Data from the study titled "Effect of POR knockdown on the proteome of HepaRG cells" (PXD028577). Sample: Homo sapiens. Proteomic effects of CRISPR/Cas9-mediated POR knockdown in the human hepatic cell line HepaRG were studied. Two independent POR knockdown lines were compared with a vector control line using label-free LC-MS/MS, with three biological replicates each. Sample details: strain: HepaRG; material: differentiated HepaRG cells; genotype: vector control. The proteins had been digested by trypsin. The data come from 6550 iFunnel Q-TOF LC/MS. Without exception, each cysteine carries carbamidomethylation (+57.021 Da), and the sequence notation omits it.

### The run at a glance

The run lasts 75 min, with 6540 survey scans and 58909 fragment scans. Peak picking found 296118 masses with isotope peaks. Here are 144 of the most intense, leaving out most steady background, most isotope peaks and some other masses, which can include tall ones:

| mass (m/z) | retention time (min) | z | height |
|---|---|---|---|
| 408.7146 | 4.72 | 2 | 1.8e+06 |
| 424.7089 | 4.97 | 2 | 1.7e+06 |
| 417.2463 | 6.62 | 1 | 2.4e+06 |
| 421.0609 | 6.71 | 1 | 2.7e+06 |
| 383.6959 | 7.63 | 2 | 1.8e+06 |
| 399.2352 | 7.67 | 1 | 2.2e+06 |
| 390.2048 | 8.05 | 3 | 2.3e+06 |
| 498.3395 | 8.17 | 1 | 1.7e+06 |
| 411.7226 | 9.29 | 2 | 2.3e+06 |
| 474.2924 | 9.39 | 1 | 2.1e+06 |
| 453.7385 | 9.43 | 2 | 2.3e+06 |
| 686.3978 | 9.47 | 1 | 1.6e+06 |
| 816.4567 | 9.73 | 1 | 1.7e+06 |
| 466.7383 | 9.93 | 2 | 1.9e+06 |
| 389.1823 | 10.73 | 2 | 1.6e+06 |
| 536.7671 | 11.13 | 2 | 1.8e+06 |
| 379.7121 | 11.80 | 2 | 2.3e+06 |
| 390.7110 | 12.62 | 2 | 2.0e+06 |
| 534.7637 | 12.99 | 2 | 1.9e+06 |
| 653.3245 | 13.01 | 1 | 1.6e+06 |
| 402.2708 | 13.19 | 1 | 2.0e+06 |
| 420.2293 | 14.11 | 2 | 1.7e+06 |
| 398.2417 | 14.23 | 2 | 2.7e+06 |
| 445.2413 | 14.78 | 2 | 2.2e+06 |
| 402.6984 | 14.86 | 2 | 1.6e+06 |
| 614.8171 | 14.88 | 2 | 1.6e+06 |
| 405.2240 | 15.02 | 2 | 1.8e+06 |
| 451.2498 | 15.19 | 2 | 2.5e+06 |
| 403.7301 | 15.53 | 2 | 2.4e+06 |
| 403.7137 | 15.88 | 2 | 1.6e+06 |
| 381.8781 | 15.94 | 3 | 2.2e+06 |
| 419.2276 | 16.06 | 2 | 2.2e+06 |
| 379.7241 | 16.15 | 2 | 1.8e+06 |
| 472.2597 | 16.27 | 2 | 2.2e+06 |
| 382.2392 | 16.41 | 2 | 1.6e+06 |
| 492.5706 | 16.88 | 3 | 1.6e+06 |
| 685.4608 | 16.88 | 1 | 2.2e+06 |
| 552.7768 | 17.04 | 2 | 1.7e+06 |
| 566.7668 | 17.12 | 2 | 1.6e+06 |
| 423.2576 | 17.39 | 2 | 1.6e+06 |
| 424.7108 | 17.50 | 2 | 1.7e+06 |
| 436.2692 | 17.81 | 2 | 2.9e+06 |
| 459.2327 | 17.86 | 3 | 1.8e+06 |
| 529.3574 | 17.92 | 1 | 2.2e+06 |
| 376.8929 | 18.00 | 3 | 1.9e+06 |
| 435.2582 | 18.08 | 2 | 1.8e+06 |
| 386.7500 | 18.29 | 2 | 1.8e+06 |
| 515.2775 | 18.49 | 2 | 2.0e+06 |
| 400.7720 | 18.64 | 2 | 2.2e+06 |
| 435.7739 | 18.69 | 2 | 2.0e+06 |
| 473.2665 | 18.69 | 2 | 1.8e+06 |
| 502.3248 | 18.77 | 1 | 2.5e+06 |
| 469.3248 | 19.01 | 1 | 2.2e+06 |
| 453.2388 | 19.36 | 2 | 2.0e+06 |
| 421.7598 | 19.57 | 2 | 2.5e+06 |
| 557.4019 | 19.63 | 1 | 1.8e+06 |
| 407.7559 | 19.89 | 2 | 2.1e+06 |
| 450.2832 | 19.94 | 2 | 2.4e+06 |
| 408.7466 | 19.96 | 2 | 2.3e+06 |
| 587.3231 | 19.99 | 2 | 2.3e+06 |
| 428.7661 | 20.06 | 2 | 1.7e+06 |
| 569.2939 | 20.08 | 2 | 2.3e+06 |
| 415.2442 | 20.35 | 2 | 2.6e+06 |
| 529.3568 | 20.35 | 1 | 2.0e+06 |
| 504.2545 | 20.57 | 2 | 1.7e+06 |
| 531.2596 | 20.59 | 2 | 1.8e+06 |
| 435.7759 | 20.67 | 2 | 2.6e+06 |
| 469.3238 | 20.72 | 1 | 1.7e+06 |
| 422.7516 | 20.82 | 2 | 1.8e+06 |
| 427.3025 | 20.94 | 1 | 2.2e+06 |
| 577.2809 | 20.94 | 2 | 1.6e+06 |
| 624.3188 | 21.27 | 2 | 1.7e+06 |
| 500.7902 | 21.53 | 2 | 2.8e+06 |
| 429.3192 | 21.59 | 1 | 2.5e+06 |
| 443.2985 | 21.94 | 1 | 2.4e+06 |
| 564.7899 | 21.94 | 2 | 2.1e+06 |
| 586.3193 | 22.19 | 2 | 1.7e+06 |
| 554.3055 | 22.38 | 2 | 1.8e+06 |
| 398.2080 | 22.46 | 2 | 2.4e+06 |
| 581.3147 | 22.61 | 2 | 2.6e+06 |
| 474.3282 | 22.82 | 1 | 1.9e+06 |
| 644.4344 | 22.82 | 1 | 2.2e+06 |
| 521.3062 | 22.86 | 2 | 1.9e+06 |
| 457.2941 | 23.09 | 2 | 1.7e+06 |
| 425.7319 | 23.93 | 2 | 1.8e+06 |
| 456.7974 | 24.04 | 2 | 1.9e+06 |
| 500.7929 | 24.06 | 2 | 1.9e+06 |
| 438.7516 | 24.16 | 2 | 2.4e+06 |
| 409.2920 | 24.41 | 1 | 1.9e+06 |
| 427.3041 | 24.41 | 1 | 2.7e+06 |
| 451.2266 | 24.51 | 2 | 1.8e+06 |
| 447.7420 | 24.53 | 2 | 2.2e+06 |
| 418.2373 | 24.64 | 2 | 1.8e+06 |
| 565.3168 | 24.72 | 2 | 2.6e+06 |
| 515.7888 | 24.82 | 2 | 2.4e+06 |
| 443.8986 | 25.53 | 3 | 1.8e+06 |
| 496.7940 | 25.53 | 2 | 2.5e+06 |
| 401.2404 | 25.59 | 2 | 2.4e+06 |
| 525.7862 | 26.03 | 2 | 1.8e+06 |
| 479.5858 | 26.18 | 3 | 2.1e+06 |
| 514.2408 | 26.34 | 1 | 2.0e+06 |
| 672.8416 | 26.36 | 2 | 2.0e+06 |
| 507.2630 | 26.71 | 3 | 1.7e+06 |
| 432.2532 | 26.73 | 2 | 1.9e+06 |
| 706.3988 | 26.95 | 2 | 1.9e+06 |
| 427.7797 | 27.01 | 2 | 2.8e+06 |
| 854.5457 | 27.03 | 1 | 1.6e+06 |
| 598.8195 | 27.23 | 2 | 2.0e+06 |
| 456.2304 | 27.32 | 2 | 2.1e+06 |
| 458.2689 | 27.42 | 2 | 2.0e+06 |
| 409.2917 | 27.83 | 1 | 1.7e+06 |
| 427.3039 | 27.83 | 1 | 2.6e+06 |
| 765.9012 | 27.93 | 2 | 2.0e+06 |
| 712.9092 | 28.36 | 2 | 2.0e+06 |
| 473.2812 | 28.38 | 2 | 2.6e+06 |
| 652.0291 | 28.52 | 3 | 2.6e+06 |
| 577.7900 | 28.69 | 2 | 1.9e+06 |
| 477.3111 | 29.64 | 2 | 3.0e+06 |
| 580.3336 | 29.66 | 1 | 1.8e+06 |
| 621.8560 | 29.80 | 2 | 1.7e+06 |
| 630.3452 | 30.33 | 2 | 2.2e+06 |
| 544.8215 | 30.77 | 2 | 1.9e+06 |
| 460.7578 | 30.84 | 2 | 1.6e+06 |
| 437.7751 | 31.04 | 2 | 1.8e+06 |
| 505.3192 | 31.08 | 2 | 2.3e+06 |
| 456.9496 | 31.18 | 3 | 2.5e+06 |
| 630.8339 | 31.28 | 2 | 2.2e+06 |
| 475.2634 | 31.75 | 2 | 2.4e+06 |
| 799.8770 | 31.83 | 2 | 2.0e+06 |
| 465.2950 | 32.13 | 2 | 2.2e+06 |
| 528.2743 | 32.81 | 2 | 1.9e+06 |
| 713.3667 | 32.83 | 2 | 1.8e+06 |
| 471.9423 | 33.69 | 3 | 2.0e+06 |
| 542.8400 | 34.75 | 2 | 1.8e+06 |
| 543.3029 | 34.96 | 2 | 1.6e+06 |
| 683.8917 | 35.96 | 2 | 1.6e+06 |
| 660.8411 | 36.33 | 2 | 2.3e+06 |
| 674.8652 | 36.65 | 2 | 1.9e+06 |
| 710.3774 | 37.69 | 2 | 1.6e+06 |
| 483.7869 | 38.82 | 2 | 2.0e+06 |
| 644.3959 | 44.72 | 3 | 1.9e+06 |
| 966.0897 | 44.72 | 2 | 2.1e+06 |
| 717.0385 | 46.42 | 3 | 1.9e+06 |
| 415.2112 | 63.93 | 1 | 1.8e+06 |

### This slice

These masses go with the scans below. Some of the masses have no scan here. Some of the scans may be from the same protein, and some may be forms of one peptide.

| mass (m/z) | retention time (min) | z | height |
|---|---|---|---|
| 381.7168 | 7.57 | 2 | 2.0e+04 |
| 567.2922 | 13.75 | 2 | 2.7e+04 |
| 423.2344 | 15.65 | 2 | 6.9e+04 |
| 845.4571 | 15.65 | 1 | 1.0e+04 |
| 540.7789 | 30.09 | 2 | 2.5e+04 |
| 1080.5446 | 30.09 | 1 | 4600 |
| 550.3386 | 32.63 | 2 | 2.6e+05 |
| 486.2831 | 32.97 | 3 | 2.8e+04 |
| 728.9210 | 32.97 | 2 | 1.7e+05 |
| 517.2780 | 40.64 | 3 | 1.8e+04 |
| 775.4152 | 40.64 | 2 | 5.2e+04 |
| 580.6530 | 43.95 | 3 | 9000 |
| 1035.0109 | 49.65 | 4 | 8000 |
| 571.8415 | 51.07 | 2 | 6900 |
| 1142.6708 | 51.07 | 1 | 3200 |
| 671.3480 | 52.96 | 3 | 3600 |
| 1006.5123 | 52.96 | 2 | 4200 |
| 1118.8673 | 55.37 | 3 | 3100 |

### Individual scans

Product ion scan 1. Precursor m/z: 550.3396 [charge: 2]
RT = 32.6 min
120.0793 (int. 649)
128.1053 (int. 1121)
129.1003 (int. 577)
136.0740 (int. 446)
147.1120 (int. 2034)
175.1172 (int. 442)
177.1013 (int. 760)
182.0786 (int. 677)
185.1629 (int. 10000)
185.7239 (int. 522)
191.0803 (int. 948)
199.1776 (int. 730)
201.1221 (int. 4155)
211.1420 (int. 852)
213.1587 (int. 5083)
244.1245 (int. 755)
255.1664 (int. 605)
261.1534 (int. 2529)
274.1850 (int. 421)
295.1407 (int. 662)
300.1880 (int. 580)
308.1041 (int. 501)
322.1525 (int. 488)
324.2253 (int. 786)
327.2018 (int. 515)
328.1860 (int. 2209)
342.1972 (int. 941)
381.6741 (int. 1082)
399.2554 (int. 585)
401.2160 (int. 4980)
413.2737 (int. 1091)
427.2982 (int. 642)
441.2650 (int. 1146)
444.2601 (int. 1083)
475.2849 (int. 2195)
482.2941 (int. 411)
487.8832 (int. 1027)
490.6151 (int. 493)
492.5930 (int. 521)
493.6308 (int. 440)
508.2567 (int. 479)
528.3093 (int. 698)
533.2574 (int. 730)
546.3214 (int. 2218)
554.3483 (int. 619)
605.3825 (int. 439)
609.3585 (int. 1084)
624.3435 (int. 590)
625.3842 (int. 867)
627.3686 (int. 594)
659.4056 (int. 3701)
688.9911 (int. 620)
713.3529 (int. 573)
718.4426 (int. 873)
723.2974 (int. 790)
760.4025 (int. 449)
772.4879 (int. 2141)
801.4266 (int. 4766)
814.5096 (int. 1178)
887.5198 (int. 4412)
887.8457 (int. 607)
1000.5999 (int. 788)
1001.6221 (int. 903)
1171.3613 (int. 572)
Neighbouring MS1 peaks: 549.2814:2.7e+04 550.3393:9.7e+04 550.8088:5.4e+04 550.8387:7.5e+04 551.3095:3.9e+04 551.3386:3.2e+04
Peaks accounted for: 147.1120 (y1), 261.1534 (y2), 475.2849 (y4), 546.3214 (y5), 659.4056 (y6), 772.4879 (y7), 887.5198 (y8), 444.2601 (y8^2+), 1000.5999 (y9), 213.1587 (b2), 328.1860 (b3), 441.2650 (b4), 554.3483 (b5), 625.3842 (b6), 129.1003 (y1-18), 244.1245 (y2-17), 528.3093 (y5-18), 185.1629 (a2), 300.1880 (a3), 413.2737 (a4), 399.2554 (int(IIAT))
Top candidate: VLDIIATINK
Conf.: 0.99
Could also be: none
Protein: Beta-hexosaminidase subunit beta (HEXB, P07686)

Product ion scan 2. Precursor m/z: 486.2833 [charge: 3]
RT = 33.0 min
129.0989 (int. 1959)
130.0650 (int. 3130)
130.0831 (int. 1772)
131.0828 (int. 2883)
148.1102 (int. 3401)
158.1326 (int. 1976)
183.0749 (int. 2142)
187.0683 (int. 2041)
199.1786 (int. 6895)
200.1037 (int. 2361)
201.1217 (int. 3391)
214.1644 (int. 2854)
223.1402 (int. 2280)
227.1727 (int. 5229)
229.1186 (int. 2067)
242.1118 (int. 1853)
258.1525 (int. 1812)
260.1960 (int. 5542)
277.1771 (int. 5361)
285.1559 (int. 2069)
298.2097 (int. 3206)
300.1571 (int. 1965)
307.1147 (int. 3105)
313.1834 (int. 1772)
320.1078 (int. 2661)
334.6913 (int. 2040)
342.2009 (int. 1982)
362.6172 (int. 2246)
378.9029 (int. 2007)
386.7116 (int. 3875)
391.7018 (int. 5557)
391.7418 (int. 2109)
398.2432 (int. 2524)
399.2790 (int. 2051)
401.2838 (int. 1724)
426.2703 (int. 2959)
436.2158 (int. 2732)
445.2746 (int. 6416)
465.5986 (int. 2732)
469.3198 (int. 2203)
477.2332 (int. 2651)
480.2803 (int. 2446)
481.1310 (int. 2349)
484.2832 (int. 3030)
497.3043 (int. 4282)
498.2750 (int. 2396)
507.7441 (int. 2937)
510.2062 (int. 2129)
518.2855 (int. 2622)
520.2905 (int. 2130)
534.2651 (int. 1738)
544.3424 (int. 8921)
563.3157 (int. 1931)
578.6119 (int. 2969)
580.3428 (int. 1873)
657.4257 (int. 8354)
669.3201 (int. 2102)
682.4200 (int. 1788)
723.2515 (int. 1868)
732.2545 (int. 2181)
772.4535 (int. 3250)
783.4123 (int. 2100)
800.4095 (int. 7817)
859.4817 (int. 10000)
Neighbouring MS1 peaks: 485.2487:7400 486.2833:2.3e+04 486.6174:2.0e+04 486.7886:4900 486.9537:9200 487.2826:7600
Peaks accounted for: 260.1960 (y2), 445.2746 (y4), 223.1402 (y4^2+), 544.3424 (y5), 657.4257 (y6), 772.4535 (y7), 859.4817 (y8), 227.1727 (b2), 298.2097 (b3), 426.2703 (b4), 497.3043 (b5), 800.4095 (b8), 130.0831 (y1-17), 580.3428 (b6-18), 199.1786 (a2), 480.2803 (prec-18^3+), 285.1559 (int(VNA)), 313.1834 (int(LAQ))
Top candidate: ILAQATSDLVNAIK
Conf.: 0.99
Could also be: none
Protein: Talin-1 (TLN1, Q9Y490)

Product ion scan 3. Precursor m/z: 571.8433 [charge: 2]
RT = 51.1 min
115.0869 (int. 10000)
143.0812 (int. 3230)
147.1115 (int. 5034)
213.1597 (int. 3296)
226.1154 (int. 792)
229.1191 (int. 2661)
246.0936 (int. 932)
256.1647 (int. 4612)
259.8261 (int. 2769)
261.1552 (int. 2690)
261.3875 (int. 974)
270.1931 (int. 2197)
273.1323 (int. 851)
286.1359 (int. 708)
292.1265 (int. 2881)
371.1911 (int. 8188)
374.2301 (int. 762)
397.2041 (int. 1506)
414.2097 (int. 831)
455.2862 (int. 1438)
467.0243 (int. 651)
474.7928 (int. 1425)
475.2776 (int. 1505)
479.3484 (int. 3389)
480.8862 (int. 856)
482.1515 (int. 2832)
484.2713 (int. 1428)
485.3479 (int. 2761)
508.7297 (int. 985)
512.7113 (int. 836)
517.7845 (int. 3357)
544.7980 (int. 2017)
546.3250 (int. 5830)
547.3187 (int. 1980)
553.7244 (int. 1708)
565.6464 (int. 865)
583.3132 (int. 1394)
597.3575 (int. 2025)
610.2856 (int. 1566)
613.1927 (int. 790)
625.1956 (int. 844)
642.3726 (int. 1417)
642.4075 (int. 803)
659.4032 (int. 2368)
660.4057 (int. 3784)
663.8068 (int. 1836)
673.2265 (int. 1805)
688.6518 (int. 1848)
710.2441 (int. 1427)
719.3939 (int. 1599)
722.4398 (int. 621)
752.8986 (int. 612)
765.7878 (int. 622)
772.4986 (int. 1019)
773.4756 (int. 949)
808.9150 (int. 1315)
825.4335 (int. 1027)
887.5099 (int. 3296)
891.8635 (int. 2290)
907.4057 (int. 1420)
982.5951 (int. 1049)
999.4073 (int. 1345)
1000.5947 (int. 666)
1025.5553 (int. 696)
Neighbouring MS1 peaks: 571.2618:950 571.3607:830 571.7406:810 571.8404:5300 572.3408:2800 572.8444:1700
Relative to scan 1, the neutral mass is about 43.01 Da heavier. Recurring here: that scan's y1, y2, y5, y6, y7, y8 and y9. Shifted by that mass: scan 1's b2 to 256.1647, b3 to 371.1911, b4 to 484.2713, b5 to 597.3575.
Peaks accounted for: 147.1115 (y1), 261.1552 (y2), 546.3250 (y5), 659.4032 (y6), 772.4986 (y7), 887.5099 (y8), 1000.5947 (y9), 143.0812 (b1), 256.1647 (b2), 371.1911 (b3), 484.2713 (b4), 597.3575 (b5), 642.3726 (y6-17), 982.5951 (y9-18), 115.0869 (a1), 229.1191 (int(LD)), 455.2862 (int(LDII))
Top candidate: [Carbamyl]-VLDIIATINK
Conf.: 0.90
Could also be: none
Protein: Beta-hexosaminidase subunit beta (HEXB, P07686)

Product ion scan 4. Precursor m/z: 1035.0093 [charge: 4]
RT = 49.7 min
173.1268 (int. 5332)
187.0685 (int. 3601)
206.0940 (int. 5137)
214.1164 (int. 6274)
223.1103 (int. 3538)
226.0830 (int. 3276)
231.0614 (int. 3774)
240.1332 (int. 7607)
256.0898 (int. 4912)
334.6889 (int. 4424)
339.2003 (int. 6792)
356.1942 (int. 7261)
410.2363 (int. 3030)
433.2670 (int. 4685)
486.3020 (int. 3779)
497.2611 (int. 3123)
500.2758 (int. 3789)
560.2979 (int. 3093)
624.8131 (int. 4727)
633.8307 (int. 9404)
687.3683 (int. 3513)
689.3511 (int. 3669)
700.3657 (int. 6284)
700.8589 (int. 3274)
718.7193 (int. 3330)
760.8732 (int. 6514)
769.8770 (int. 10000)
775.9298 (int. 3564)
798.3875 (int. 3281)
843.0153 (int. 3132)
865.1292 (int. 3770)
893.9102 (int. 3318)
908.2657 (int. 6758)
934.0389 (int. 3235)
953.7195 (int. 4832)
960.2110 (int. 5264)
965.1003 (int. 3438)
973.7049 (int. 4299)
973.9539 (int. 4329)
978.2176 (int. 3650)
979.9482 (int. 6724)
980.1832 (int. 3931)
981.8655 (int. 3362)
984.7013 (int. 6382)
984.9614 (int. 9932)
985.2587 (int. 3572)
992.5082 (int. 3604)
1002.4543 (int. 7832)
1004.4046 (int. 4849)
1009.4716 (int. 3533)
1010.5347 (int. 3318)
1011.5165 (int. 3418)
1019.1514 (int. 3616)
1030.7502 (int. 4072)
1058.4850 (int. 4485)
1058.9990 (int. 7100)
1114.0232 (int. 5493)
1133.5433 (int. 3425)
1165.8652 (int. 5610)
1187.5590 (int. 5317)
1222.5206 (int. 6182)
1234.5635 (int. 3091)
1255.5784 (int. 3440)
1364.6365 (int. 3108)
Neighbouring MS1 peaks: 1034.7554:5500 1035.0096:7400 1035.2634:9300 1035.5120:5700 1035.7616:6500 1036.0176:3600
Peaks accounted for: no assignments
Top candidate: unknown

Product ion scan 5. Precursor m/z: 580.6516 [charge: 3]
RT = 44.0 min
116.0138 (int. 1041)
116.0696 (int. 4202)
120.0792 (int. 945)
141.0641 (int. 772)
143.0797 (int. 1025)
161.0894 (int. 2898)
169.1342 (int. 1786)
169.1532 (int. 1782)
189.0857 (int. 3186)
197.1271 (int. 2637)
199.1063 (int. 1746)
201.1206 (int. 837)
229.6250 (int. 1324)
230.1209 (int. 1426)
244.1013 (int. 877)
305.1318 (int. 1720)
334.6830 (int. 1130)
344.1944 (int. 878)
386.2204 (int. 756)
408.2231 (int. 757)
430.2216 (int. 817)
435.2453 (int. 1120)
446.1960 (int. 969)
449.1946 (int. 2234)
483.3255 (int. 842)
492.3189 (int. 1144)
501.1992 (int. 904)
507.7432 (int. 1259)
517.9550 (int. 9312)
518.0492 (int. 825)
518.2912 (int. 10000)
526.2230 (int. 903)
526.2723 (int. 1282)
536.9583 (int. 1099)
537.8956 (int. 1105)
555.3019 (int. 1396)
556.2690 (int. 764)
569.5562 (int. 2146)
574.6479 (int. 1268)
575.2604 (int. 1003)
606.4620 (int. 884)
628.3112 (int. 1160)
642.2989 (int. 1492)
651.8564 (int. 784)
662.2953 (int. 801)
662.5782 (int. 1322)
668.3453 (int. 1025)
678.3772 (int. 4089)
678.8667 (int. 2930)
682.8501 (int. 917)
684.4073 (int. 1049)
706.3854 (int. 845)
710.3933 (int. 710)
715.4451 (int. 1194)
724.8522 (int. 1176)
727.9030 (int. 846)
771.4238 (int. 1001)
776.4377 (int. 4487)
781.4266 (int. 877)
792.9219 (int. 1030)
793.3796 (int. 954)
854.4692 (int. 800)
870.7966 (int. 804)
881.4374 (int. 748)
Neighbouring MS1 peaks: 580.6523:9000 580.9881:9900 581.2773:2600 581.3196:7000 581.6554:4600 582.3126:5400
Peaks accounted for: 668.3453 (y5), 334.6830 (y5^2+), 781.4266 (y6), 678.3772 (y12^2+), 727.9030 (y13^2+), 776.4377 (y14^2+), 517.9550 (y14^3+), 189.0857 (b2), 628.3112 (b7-18), 854.4692 (b9-18), 161.0894 (a2), 574.6479 (prec-18^3+), 344.1944 (int(PVF)), 120.0792 (immonium F), 518.2912 (y14^3+ M+1)
Top candidate: STPVFGGILSLINEHR
Conf.: 0.50
Could also be: none
Protein: Tripeptidyl-peptidase 1 (TPP1, O14773), if the peptide is right

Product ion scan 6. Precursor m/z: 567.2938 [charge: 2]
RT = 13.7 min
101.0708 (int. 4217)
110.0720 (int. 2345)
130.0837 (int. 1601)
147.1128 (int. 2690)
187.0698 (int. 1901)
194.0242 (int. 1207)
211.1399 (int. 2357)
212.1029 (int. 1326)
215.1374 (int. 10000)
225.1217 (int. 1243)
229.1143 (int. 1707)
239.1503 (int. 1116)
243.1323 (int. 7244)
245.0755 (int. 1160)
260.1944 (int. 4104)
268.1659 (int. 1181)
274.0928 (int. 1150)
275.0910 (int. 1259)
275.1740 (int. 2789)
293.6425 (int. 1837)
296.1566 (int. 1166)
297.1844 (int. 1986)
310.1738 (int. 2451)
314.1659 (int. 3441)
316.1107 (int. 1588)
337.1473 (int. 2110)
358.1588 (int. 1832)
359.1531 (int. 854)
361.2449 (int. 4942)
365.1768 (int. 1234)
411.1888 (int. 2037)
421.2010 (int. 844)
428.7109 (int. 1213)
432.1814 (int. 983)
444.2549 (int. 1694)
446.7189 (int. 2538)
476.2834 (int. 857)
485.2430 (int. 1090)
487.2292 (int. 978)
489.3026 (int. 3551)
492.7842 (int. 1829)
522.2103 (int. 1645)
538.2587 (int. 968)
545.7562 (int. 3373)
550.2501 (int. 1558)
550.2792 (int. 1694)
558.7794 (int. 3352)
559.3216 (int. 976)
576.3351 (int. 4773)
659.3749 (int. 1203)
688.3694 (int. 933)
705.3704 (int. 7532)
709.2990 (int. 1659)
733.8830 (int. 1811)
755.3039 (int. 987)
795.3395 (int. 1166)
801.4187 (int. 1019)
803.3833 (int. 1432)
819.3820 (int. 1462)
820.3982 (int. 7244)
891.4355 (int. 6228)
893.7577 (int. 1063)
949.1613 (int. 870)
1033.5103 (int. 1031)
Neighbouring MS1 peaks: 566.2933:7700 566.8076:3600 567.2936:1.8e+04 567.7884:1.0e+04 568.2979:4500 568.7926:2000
Peaks accounted for: 147.1128 (y1), 260.1944 (y2), 361.2449 (y3), 489.3026 (y4), 576.3351 (y5), 705.3704 (y6), 820.3982 (y7), 891.4355 (y8), 243.1323 (b2), 314.1659 (b3), 130.0837 (y1-17), 803.3833 (y7-17), 225.1217 (b2-18), 296.1566 (b3-18), 411.1888 (b4-18), 755.3039 (b7-18), 215.1374 (a2), 558.7794 (prec-17^2+), 187.0698 (int(AD)), 245.0755 (int(DE)), 316.1107 (int(ADE)), 101.0708 (immonium Q)
Top candidate: ELADESQTLK
Conf.: 0.90
Could also be: none
Protein: NSFL1 cofactor p47 (NSFL1C, Q9UNZ2)

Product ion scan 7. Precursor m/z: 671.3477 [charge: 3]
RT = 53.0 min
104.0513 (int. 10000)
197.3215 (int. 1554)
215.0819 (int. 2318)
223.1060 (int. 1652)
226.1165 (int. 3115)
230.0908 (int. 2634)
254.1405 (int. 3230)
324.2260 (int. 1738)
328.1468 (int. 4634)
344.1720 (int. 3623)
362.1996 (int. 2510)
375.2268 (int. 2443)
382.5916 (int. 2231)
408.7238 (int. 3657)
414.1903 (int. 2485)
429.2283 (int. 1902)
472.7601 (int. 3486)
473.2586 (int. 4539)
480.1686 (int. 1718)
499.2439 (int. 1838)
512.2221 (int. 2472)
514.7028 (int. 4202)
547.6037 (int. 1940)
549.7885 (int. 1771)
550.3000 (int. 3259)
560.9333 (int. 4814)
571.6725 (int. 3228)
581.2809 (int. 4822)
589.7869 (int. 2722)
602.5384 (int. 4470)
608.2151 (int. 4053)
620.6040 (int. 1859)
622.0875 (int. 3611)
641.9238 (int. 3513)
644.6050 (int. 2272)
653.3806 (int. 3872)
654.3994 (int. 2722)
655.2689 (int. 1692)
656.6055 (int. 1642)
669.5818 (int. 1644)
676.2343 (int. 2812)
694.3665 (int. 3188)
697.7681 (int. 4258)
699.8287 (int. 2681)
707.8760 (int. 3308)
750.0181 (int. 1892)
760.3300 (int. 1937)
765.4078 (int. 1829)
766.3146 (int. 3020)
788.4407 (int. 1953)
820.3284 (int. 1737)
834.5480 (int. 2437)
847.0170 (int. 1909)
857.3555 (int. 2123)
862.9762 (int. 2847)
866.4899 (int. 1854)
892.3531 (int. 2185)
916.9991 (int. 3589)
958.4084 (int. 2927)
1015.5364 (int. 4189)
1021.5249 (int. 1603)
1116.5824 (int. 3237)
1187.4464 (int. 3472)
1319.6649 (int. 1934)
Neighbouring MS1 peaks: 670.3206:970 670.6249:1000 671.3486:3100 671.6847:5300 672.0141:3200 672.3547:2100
Peaks accounted for: 581.2809 (y4), 694.3665 (y5), 765.4078 (y6), 499.2439 (y8^2+), 324.2260 (b3), 653.3806 (b6), 1015.5364 (b9), 1116.5824 (b10), 344.1720 (y2-17), 589.7869 (y10-18^2+), 104.0513 (immonium M)
Top candidate: PLLTDLYQATMALGYWR
Conf.: 0.85
Could also be: none
Protein: Nicotinate phosphoribosyltransferase (NAPRT, Q6XQN6)

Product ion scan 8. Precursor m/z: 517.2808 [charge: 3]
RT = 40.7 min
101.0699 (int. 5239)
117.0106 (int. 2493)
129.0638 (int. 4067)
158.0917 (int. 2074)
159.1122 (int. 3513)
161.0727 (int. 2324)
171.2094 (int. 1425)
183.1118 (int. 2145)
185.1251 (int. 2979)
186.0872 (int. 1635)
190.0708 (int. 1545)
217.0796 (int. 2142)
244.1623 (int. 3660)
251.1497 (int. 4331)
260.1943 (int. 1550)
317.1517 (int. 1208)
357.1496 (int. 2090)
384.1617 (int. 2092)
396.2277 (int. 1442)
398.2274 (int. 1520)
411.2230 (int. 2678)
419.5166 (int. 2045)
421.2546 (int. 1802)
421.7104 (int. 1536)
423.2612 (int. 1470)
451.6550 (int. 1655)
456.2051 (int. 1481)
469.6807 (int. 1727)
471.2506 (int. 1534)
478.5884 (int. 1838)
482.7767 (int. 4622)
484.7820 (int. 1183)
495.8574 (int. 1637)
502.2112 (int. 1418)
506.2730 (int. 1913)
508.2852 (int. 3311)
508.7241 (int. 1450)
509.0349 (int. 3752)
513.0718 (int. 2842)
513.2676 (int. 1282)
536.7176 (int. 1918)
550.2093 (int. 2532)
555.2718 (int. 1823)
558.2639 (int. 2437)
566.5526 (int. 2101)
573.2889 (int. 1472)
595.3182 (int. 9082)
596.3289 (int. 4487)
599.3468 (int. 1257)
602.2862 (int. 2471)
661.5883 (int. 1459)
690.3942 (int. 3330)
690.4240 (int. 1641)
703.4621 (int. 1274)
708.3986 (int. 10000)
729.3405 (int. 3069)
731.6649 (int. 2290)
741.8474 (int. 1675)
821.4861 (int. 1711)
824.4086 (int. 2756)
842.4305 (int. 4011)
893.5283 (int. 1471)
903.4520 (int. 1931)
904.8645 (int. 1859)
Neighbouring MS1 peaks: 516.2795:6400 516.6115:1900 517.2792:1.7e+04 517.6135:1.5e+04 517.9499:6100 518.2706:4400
Peaks accounted for: 421.2546 (y3), 508.2852 (y4), 595.3182 (y5), 708.3986 (y6), 821.4861 (y7), 217.0796 (b2), 502.2112 (b5), 729.3405 (b7), 842.4305 (b8), 158.0917 (y1-17), 690.3942 (y6-18), 824.4086 (b8-18), 101.0699 (immonium Q)
Top candidate: TDIGDVQILSSFVR
Conf.: 0.99
Could also be: none
Protein: Peroxisomal sarcosine oxidase (PIPOX, Q9P0Z9)

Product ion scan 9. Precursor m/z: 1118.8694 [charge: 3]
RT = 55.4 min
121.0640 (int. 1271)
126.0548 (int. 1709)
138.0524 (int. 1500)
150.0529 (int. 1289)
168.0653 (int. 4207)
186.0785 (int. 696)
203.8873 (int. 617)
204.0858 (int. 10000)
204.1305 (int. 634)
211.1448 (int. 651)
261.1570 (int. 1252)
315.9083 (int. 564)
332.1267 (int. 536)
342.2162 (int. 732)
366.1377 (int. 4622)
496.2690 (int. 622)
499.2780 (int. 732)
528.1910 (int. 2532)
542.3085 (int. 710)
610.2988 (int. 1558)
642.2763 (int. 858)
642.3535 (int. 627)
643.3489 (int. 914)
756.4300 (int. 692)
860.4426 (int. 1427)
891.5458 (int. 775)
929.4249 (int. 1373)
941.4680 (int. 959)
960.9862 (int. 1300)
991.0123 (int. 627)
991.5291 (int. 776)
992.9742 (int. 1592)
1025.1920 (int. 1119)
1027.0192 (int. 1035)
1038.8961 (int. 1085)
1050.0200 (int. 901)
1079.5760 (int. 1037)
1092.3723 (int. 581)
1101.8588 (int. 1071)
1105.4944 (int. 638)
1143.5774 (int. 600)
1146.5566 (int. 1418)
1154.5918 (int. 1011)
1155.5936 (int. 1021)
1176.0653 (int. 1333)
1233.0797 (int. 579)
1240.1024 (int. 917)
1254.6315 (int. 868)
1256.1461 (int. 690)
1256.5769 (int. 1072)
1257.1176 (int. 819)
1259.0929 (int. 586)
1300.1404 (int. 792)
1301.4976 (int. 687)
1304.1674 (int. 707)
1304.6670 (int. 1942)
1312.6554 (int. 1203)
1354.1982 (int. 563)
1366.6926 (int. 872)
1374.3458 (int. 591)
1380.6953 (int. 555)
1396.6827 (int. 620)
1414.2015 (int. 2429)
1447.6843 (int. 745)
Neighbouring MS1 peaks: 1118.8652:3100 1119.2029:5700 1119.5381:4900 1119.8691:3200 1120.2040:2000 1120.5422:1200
Peaks accounted for: 643.3489 (y5), 756.4300 (y6), 1254.6315 (y10), 1256.1461 (y22^2+), 941.4680 (b9), 1155.5936 (b11), 138.0524 (HexNAc fragment), 168.0653 (HexNAc-2H2O), 186.0785 (HexNAc-H2O), 204.0858 (HexNAc), 366.1377 (HexHexNAc), 528.1910 (Hex2HexNAc), 1312.6554 (Y0^2+), 1414.2015 (Y1^2+), 211.1448 (int(PI)), 261.1570 (int(FL))
Top candidate: LDSFGPINPTLN[Glycan:HexNAc2Hex2]TTYSFLTTFFK
Conf.: 0.90
Could also be: none
Protein: Beta-hexosaminidase subunit beta (HEXB, P07686)

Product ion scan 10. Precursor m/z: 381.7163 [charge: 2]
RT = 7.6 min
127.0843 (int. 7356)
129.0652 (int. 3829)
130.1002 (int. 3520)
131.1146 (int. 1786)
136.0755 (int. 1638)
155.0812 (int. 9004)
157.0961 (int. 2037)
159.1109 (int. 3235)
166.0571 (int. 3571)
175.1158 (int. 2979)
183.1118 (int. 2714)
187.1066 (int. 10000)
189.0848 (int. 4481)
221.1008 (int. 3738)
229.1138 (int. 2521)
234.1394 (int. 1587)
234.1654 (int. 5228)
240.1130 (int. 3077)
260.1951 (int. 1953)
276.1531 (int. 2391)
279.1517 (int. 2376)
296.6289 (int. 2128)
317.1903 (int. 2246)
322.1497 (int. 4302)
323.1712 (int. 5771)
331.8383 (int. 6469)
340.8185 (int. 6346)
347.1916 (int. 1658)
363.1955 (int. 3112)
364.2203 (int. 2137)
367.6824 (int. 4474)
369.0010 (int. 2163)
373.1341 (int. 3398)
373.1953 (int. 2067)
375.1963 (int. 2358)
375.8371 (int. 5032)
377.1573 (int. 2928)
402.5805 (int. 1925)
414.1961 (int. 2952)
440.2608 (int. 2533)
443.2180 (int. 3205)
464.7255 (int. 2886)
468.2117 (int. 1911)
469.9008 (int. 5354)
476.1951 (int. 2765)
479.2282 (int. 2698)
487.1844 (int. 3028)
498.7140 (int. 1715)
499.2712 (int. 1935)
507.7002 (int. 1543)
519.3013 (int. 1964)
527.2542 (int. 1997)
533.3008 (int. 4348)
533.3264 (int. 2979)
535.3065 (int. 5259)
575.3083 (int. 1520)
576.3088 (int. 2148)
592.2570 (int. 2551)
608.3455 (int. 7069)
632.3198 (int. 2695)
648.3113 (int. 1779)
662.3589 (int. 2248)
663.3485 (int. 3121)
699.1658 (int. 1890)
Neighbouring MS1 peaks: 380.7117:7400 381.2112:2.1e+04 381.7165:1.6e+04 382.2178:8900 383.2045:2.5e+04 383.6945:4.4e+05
Peaks accounted for: no assignments
Top candidate: no confident match

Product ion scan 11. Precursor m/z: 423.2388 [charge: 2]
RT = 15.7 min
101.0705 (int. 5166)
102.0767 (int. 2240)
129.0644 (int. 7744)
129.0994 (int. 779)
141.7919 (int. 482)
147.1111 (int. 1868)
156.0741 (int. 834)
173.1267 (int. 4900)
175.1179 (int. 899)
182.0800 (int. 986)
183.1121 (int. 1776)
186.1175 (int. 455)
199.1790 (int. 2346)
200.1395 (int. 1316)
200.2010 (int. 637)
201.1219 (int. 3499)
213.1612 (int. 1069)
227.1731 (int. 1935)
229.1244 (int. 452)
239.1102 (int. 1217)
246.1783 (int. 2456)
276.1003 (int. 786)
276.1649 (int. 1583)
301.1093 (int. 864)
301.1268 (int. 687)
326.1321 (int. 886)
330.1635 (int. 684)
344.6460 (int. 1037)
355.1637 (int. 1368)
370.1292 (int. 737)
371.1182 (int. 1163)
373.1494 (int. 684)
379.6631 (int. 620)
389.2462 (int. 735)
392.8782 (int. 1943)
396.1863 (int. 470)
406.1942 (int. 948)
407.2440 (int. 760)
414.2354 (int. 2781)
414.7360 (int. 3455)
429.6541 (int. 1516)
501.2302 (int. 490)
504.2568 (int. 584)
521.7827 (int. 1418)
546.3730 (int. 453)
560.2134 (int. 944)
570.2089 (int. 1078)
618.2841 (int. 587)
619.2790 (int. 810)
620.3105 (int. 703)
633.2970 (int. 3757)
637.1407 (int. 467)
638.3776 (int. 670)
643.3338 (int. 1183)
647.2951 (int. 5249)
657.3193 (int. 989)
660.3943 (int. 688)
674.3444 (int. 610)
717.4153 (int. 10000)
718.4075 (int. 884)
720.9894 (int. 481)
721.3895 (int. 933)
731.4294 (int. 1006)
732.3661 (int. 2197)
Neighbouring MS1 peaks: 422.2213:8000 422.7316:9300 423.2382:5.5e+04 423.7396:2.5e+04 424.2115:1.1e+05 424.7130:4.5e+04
Peaks accounted for: 147.1111 (y1), 246.1783 (y2), 660.3943 (y6), 717.4153 (y7), 129.0644 (b2), 301.1093 (b4), 501.2302 (b6), 129.0994 (y1-18), 396.1863 (b5-18), 101.0705 (a2), 414.2354 (prec-18^2+)
Top candidate: GAGDLSVVK
Conf.: 0.99
Could also be: none
Protein: Peroxisomal trans-2-enoyl-CoA reductase (PECR, Q9BY49)

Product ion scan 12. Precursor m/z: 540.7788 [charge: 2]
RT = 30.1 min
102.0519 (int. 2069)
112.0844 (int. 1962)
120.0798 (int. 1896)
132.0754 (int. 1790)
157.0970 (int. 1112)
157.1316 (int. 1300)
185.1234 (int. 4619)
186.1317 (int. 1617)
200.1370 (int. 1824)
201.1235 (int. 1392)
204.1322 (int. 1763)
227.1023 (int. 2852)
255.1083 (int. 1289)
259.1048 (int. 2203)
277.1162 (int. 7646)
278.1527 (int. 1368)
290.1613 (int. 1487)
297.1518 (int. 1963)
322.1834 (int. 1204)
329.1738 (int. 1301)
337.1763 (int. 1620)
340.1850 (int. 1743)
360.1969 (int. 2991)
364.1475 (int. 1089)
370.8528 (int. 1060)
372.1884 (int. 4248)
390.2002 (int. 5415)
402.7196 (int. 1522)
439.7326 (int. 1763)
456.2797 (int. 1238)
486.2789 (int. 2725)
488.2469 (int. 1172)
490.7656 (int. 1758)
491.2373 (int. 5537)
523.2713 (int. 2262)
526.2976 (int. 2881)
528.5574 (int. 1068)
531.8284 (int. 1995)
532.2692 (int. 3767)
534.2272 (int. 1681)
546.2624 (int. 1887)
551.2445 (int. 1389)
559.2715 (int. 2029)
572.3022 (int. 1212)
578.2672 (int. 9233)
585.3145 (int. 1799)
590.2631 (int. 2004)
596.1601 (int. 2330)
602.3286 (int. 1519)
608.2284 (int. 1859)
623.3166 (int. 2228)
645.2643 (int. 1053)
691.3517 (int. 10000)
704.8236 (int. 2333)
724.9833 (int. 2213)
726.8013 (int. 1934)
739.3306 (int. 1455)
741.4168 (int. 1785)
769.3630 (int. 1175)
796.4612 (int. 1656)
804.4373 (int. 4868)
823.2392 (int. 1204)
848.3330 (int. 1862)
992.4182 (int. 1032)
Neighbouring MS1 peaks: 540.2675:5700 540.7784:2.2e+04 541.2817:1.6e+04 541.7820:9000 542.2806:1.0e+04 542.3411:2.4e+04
Peaks accounted for: 360.1969 (y3), 491.2373 (y4), 578.2672 (y5), 691.3517 (y6), 804.4373 (y7), 402.7196 (y7^2+), 277.1162 (b2), 390.2002 (b3), 337.1763 (y6-18^2+), 259.1048 (b2-18), 372.1884 (b3-18), 572.3022 (b5-18), 201.1235 (int(LS)), 120.0798 (immonium F)
Top candidate: EFLLSMANR
Conf.: 0.99
Could also be: none
Protein: Peptidyl-prolyl cis-trans isomerase G (PPIG, Q13427)

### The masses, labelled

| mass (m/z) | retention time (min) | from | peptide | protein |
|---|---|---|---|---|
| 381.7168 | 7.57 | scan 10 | unknown | - |
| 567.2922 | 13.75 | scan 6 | ELADESQTLK | NSFL1C |
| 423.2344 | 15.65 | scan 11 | GAGDLSVVK | PECR |
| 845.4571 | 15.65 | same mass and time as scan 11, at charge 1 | GAGDLSVVK | PECR |
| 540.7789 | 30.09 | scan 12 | EFLLSMANR | PPIG |
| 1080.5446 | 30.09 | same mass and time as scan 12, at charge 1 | EFLLSMANR | PPIG |
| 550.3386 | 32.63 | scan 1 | VLDIIATINK | HEXB |
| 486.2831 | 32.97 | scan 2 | ILAQATSDLVNAIK | TLN1 |
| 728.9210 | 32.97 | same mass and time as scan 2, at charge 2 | ILAQATSDLVNAIK | TLN1 |
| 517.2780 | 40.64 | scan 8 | TDIGDVQILSSFVR | PIPOX |
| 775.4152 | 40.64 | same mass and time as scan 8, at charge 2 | TDIGDVQILSSFVR | PIPOX |
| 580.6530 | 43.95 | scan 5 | STPVFGGILSLINEHR (uncertain) | TPP1, if the peptide is right |
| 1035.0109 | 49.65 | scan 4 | unknown | - |
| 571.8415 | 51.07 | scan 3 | [Carbamyl]-VLDIIATINK | HEXB |
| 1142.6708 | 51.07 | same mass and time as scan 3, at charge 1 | [Carbamyl]-VLDIIATINK | HEXB |
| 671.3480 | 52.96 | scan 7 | PLLTDLYQATMALGYWR | NAPRT |
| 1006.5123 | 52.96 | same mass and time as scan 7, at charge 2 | PLLTDLYQATMALGYWR | NAPRT |
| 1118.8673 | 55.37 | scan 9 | LDSFGPINPTLN[Glycan:HexNAc2Hex2]TTYSFLTTFFK | HEXB |

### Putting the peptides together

- Scans 1, 3 and 9: 2 peptides of Beta-hexosaminidase subunit beta (HEXB, P07686). These scans cover residues 316-338 and 391-400 of its 556 residues.